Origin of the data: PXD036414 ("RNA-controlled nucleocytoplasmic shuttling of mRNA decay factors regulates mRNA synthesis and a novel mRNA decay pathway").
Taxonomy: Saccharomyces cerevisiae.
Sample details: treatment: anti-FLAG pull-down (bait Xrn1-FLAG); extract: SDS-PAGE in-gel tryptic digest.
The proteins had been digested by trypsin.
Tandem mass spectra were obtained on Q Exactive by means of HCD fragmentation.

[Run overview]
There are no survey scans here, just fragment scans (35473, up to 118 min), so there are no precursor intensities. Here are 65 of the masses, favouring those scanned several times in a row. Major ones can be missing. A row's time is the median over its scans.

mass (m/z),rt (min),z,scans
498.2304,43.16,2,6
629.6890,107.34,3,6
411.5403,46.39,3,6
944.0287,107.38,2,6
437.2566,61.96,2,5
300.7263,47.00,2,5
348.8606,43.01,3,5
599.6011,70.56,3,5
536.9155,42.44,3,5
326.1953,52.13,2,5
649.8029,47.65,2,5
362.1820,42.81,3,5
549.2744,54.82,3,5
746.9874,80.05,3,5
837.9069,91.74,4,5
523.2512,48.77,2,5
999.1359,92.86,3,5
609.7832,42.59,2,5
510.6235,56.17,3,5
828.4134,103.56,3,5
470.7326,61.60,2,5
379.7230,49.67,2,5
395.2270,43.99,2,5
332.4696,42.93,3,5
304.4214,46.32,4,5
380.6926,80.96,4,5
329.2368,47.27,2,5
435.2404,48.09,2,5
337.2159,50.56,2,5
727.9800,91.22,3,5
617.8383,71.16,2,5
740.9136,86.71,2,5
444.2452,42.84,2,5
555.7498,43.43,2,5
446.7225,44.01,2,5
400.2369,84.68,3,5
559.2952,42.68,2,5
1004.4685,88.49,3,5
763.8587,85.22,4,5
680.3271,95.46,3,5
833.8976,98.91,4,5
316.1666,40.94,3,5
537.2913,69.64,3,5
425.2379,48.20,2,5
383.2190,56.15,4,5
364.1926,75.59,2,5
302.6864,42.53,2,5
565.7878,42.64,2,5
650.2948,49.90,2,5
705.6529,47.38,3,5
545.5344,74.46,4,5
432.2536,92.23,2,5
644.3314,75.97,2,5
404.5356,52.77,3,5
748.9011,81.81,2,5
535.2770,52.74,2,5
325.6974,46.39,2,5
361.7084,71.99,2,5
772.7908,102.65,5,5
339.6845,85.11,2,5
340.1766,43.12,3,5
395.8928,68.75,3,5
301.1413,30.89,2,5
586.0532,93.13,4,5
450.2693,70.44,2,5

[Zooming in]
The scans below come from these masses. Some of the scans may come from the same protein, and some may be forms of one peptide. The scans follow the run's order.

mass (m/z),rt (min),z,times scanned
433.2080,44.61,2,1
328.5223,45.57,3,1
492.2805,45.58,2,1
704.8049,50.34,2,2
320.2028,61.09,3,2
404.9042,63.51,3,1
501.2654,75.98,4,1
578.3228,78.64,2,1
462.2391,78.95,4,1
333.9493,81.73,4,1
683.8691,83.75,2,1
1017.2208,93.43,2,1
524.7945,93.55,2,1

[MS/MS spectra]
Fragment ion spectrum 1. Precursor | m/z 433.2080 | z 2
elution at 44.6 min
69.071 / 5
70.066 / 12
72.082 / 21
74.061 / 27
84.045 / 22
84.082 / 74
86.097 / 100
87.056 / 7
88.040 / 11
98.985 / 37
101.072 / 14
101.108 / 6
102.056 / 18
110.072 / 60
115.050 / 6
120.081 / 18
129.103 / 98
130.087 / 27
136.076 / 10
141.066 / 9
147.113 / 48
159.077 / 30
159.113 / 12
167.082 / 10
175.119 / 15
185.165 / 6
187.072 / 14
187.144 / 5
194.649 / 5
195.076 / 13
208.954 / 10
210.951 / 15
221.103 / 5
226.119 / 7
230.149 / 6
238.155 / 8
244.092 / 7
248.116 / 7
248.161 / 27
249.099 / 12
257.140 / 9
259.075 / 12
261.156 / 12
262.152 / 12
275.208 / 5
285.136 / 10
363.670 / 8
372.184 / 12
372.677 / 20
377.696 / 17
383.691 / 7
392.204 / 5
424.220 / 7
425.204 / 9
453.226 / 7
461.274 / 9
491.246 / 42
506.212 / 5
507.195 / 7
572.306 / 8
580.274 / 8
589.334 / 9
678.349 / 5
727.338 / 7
Identified fragments:
y1+ +K: 147.11
y2+ +N: 261.16
y4+ +SL: 461.27
y5+ +Q: 589.33
y1-H2O+: 129.10
y1-NH3+: 130.09
y5-NH3+: 572.31
b2-H2O+: 259.08
a1+: 102.06
E-H2O immonium: 84.05
K-NH3 immonium: 84.08
L/I immonium: 86.10
N immonium: 87.06
Q immonium: 101.07
K immonium: 101.11
Sequence: EM(+15.99)QSLNK
Confidence in the match: firm

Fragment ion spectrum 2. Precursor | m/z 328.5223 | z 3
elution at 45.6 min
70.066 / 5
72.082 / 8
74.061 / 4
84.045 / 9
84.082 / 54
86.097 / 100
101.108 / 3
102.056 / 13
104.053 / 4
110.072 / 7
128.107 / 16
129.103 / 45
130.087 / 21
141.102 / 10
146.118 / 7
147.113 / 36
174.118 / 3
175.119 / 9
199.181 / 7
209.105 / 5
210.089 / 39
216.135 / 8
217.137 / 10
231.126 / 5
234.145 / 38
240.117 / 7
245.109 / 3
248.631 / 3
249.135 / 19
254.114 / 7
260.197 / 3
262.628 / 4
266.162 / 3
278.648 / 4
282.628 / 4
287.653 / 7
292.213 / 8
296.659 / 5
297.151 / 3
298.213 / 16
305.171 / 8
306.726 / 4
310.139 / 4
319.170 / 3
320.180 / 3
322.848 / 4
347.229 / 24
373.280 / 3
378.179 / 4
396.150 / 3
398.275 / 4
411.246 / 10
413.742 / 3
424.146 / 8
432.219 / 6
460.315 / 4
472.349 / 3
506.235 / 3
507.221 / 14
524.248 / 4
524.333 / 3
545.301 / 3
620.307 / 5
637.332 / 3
Identified fragments:
y1+ +K: 147.11
y1++: 74.06
y2+ +S: 234.15
y3+ +L: 347.23
y3++: 174.12
y4+ +L: 460.32
b2+ +KH: 266.16
b4+ +EE: 524.25
b4++: 262.63
b5+ +L: 637.33
b5++: 319.17
y1-H2O+: 129.10
y1-NH3+: 130.09
y2-H2O+: 216.14
b2-NH3+: 249.14
b3-NH3+: 378.18
b4-H2O+: 506.24
b4-NH3+: 507.22
b4-NH3++: 254.11
b5-NH3+: 620.31
a1+: 101.11
p-NH3+++: 322.85
internal HEE: 396.15
E-H2O immonium: 84.05
K-NH3 immonium: 84.08
L/I immonium: 86.10
E immonium: 102.06
H immonium: 110.07
Sequence: KHEELLSK
Confidence in the match: firm

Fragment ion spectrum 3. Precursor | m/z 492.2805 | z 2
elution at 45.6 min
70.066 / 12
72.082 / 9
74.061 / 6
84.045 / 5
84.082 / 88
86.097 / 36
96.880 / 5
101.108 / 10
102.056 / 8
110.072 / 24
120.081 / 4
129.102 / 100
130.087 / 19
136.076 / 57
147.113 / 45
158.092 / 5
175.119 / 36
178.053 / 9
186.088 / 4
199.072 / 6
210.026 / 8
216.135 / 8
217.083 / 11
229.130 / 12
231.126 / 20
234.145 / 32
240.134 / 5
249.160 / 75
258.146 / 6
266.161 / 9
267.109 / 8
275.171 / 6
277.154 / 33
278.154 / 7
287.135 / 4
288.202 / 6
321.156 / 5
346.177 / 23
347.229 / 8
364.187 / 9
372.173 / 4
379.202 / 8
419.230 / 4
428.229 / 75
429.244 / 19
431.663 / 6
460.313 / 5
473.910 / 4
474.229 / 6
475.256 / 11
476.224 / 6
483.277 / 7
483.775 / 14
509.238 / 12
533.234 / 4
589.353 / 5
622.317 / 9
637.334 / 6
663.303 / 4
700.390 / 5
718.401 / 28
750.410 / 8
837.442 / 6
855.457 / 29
Same neutral mass as scan 2, at another charge and at about the same time. The peaks in common include that scan's b2+, b5+, y1+, y2+, y3+ and y4+.
Identified fragments:
y1+ +K: 147.11
y2+ +S: 234.15
y3+ +L: 347.23
y4+ +L: 460.31
y5+ +E: 589.35
y6+ +E: 718.40
y7+ +H: 855.46
y7++: 428.23
b2+ +KH: 266.16
b5+ +EEL: 637.33
b6+ +L: 750.41
b7+ +S: 837.44
b7++: 419.23
y1-H2O+: 129.10
y1-NH3+: 130.09
y2-H2O+: 216.14
y6-H2O+: 700.39
a1+: 101.11
p-H2O++: 483.28
p-NH3++: 483.78
internal HEEL: 509.24
E-H2O immonium: 84.05
K-NH3 immonium: 84.08
L/I immonium: 86.10
E immonium: 102.06
H immonium: 110.07
Sequence: KHEELLSK
Confidence in the match: firm

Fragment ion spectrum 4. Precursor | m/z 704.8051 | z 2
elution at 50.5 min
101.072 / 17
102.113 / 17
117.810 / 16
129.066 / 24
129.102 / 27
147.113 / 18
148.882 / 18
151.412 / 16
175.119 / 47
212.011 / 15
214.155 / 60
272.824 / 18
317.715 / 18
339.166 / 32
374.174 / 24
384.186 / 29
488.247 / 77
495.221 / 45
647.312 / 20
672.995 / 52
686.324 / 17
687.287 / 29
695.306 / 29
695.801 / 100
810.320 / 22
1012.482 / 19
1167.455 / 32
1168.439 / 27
Identified fragments: none made
Sequence: unknown

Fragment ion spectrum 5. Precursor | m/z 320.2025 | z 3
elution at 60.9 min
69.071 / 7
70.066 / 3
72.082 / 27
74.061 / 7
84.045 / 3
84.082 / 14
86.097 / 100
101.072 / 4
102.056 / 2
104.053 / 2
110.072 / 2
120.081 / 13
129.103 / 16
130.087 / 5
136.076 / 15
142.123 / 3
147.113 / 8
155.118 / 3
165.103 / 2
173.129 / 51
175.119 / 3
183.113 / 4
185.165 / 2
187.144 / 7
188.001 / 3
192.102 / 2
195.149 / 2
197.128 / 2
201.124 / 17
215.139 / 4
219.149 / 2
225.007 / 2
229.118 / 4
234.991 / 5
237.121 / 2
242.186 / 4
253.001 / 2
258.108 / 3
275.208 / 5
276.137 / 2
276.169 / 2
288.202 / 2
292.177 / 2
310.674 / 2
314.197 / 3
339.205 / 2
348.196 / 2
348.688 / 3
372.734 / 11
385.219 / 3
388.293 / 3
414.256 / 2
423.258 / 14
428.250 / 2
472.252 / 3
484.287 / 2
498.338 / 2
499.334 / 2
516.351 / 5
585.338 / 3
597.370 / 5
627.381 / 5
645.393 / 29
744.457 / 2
Identified fragments:
y1+ +K: 147.11
y1++: 74.06
y2+ +K: 275.21
y3+ +L: 388.29
y4+ +Q: 516.35
y5+ +E: 645.39
y6+ +V: 744.46
y6++: 372.73
y7++ +T: 423.26
b2+ +IT: 215.14
y1-H2O+: 129.10
y1-NH3+: 130.09
y4-H2O+: 498.34
y5-H2O+: 627.38
y7-H2O++: 414.26
b2-H2O+: 197.13
a2+: 187.14
p-H2O+++: 314.20
internal TV-CO: 173.13
internal TV-H2O: 183.11
internal TV: 201.12
internal VE: 229.12
internal LK: 242.19
internal EQ: 258.11
V immonium: 72.08
E-H2O immonium: 84.05
K-NH3 immonium: 84.08
L/I immonium: 86.10
Q immonium: 101.07
E immonium: 102.06
Sequence: ITVEQLKK
Confidence in the match: firm

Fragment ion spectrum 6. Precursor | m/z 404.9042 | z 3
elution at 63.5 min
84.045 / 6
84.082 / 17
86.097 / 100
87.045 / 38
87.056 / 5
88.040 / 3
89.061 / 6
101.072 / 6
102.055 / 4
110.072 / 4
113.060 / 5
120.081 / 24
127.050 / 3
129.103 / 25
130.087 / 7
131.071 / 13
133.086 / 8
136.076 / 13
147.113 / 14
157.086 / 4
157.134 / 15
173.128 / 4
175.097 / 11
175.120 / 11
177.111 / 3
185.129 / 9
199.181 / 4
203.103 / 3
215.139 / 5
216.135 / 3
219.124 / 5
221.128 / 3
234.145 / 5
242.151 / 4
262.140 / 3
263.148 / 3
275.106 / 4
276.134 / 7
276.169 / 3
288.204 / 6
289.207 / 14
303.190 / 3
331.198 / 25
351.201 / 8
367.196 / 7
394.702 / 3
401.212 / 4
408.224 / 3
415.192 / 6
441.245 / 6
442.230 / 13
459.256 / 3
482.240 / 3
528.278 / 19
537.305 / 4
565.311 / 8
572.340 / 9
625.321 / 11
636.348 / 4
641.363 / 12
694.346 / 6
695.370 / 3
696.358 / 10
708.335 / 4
Identified fragments:
y1+ +K: 147.11
y2+ +S: 234.15
y3+ +P: 331.20
y4+ +Q: 459.26
y5+ +I: 572.34
b4+: 415.19
b5+ +I: 528.28
b6+ +L: 641.36
y1-H2O+: 129.10
y1-NH3+: 130.09
y2-H2O+: 216.14
y4-H2O+: 441.25
y4-NH3+: 442.23
y4-H2O++: 221.13
a1+: 87.06
Q-NH3 immonium: 84.05
K-NH3 immonium: 84.08
L/I immonium: 86.10
D immonium: 88.04
Q immonium: 101.07
Sequence: NKGDILIQPSK
Confidence in the match: firm

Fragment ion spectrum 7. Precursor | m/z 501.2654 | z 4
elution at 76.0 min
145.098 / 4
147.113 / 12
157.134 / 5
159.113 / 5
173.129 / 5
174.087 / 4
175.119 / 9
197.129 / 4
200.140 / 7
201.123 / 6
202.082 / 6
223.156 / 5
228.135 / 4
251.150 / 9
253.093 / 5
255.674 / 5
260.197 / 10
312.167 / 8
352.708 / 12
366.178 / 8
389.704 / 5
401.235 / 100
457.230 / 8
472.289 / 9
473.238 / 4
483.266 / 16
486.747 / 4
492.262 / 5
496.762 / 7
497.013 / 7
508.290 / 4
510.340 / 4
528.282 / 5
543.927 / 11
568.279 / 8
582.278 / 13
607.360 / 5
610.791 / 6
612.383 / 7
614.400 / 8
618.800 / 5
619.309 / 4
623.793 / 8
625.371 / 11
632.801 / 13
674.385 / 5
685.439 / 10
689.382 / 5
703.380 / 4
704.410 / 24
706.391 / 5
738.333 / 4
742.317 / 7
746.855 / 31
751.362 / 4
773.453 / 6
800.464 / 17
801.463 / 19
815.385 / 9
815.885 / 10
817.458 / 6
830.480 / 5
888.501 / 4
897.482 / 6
Identified fragments:
y1+ +K: 147.11
y2+ +I: 260.20
y4+ +HI: 510.34
y4++: 255.67
y5+ +D: 625.37
y12+++: 492.26
b4+: 528.28
b7++ +NRD: 457.23
b9++ +SY: 582.28
b10++ +T: 632.80
b12++ +LD: 746.86
b13++ +H: 815.39
b13+++: 543.93
b15+++ +II: 619.31
y5-H2O+: 607.36
b10-H2O++: 623.79
b12-NH3++: 738.33
p-H2O++++: 496.76
p-NH3++++: 497.01
internal LDH: 366.18
b13++ iso1: 815.89
Sequence: RLEENRDSYTLDHIIK
Confidence in the match: firm

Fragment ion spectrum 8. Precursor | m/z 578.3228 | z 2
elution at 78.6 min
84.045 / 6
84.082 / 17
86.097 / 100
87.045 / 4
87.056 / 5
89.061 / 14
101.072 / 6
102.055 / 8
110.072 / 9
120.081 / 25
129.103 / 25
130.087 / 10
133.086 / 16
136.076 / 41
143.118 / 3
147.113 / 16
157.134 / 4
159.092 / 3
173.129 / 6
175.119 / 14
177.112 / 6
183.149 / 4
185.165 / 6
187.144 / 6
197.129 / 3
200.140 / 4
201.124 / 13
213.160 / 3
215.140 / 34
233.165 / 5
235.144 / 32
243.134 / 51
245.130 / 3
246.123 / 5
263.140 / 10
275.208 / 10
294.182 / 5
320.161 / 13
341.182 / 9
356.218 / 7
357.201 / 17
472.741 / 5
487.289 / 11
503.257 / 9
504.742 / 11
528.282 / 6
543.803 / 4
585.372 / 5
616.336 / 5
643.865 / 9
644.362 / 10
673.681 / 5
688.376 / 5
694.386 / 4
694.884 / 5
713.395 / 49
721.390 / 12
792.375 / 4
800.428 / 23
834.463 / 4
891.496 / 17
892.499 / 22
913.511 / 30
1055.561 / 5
Identified fragments:
y1+ +R: 175.12
y4+ +AQE: 503.26
y5+ +I: 616.34
y6+ +P: 713.40
y6++: 357.20
y7+ +S: 800.43
y8+ +L: 913.51
b2+ +LE: 243.13
b3+ +L: 356.22
a2+: 215.14
internal LS-CO: 173.13
internal LS: 201.12
E-H2O immonium: 84.05
L/I immonium: 86.10
Q immonium: 101.07
E immonium: 102.06
Sequence: LELSPIAQER
Confidence in the match: firm

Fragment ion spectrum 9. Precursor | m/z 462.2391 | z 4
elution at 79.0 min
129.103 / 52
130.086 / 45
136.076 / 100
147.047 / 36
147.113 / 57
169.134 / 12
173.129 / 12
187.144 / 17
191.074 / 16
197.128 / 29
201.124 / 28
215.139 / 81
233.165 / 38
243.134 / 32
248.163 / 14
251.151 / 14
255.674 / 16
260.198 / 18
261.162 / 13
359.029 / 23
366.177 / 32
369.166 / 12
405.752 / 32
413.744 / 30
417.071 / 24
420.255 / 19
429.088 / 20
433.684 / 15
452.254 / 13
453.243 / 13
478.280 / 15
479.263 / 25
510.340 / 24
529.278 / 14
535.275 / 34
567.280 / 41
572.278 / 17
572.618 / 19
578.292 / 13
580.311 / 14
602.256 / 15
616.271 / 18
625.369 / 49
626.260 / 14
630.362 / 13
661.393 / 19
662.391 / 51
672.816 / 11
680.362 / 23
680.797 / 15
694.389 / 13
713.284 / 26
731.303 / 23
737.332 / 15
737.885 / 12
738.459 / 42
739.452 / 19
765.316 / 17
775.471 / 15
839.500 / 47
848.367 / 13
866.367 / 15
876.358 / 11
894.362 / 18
Relative to scan 7, this peptide measures about 156.11 Da lighter. Recurring here: scan 7's y1+, y2+, y4+, y4++ and y5+. Moved by the same mass, divided by the ion's charge: that scan's b13++ to 737.33 (b12++ here), b15+++ to 567.28 (b14+++ here).
Identified fragments:
y1+ +K: 147.11
y2+ +I: 260.20
y3++ +I: 187.14
y4+ +H: 510.34
y4++: 255.67
y5+ +D: 625.37
y6+ +L: 738.46
y7+ +T: 839.50
y7++: 420.26
y12++: 737.89
y13+++ +E: 535.28
y14+++ +E: 578.29
b2+ +LE: 243.13
b12++: 737.33
b14+++ +II: 567.28
y1-H2O+: 129.10
y1-NH3+: 130.09
a2+: 215.14
internal HI: 251.15
internal LDH: 366.18
internal LDHI: 479.26
Y immonium: 136.08
Sequence: LEENRDSYTLDHIIK
Confidence in the match: firm

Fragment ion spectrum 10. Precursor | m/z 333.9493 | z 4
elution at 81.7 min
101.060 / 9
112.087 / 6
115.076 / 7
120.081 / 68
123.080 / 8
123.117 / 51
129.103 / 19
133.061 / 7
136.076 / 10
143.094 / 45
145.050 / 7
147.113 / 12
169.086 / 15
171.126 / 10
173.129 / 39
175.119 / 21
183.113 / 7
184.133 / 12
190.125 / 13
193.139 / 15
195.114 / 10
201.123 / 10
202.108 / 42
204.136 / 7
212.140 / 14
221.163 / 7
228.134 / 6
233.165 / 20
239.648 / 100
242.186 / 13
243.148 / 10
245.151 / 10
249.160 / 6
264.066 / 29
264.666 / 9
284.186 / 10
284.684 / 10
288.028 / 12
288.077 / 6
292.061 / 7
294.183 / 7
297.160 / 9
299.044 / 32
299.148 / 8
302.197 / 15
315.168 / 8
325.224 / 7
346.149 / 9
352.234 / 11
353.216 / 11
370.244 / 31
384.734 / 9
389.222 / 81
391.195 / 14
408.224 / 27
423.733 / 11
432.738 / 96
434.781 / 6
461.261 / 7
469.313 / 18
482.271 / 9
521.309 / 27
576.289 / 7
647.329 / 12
Identified fragments:
y1+ +R: 175.12
y3++ +FR: 239.65
y4++ +D: 297.16
y6++ +LA: 389.22
y7++ +S: 432.74
y8++ +V: 482.27
b2+ +KL: 242.19
b3+ +Q: 370.24
b4+ +V: 469.31
y3-NH3+: 461.26
y4-NH3+: 576.29
y5-NH3+: 647.33
y7-H2O++: 423.73
b3-H2O+: 352.23
b3-NH3+: 353.22
internal SL-CO: 173.13
internal SL-H2O: 183.11
internal SL: 201.12
internal QV: 228.13
internal QVS: 315.17
R-NH3 immonium: 112.09
F immonium: 120.08
Sequence: KLQVSLADFRR
Confidence in the match: firm

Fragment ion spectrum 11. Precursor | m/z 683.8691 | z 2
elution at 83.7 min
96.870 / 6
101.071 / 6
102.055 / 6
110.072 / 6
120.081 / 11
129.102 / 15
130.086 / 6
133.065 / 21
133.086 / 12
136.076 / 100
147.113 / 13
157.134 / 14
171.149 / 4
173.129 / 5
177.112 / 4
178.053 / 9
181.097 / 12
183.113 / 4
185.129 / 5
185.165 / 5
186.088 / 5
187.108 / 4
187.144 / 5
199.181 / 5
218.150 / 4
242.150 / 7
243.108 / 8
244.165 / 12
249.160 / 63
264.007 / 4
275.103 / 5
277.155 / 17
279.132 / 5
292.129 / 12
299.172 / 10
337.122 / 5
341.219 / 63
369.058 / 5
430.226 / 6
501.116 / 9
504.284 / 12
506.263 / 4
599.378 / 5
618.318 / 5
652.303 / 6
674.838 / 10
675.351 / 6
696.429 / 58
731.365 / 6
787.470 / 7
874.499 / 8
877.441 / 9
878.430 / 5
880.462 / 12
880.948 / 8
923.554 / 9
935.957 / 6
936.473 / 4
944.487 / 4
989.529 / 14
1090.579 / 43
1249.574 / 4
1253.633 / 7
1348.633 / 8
Identified fragments:
y1+ +K: 147.11
y2+ +P: 244.17
y3+ +P: 341.22
y4+ +Y: 504.28
y7+ +GLI: 787.47
y8+ +S: 874.50
y9+ +D: 989.53
y10+ +T: 1090.58
y11+ +Y: 1253.63
b2+ +LY: 277.16
y1-H2O+: 129.10
y1-NH3+: 130.09
y11-H2O++: 618.32
a2+: 249.16
p-NH3++: 675.35
Y immonium: 136.08
Sequence: LYTDSGLIYPPK
Confidence in the match: firm

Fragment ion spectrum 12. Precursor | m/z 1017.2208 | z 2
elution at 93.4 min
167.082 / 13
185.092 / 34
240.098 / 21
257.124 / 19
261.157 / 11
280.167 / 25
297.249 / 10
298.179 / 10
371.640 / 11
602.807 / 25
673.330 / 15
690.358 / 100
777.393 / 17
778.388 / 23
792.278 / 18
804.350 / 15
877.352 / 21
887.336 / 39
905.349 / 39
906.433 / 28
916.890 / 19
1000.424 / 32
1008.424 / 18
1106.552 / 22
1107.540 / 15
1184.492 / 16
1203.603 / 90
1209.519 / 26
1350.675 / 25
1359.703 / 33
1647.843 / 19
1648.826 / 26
Identified fragments: none made
Sequence: no peptide assigned
Seems to contain ions of: EQSGEHNQQKDQQSSFSSQQQPSIFPSLSEPFANNK (4+, m/z 1016.73): y2+ 261.16, y6+ 690.36, y8+ 906.43, y10+ 1106.55, y11+ 1203.60, y12+ 1350.68, y15+ 1647.84

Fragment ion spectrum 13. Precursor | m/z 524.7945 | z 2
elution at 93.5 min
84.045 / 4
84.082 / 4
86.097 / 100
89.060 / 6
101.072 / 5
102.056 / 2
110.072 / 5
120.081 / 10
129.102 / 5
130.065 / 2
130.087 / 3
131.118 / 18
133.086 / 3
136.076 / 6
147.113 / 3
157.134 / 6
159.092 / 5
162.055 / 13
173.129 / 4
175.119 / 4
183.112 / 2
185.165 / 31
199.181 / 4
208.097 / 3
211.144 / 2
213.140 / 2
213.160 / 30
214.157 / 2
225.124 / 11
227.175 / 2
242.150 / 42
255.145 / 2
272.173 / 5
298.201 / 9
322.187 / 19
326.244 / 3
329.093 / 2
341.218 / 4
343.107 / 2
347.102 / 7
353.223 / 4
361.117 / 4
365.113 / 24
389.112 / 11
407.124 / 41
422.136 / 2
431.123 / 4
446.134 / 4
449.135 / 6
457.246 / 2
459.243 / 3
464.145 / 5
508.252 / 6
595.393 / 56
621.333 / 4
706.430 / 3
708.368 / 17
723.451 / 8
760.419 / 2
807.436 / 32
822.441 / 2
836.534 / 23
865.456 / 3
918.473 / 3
Identified fragments:
y1+ +R: 175.12
y2+ +F: 322.19
y4+ +AD: 508.25
y5+ +L: 621.33
y6+ +S: 708.37
y7+ +V: 807.44
b2+ +LQ: 242.15
b3+ +V: 341.22
y8-NH3+: 918.47
y8-H2O++: 459.24
b2-NH3+: 225.12
a2+: 214.16
Q-NH3 immonium: 84.05
L/I immonium: 86.10
Q immonium: 101.07
F immonium: 120.08
Sequence: LQVSLADFR
Confidence in the match: firm
Probably mixed in: IVLQPLLPR (2+, m/z 524.85): b2+ 213.16, y2+ 272.17, b3+ 326.24, y5+ 595.39, y6+ 723.45, y7+ 836.53

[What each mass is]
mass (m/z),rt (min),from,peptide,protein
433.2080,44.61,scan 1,EM(+15.99)QSLNK,BFR1
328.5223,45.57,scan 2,KHEELLSK,BFR1
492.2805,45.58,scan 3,KHEELLSK,BFR1
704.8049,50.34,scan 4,no label,-
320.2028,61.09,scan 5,ITVEQLKK,BFR1
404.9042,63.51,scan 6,NKGDILIQPSK,NOP7
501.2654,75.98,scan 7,RLEENRDSYTLDHIIK,NOP7
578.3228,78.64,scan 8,LELSPIAQER,MCM5
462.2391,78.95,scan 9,LEENRDSYTLDHIIK,NOP7
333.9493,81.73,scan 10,KLQVSLADFRR,NOP7
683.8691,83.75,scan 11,LYTDSGLIYPPK,NOP7
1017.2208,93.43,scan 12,no label,-
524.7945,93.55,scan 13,LQVSLADFR,NOP7

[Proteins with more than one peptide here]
- Scans 1, 2, 3 and 5: 3 peptides of Nuclear segregation protein BFR1 (BFR1, P38934). These scans cover residues 139-145 and 404-419 of its 470 residues.
- Scans 6, 7, 9, 10, 11 and 13: 6 peptides of Pescadillo homolog (NOP7, P53261). These scans cover residues 24-34, 104-119, 236-247 and 341-351 of its 605 residues.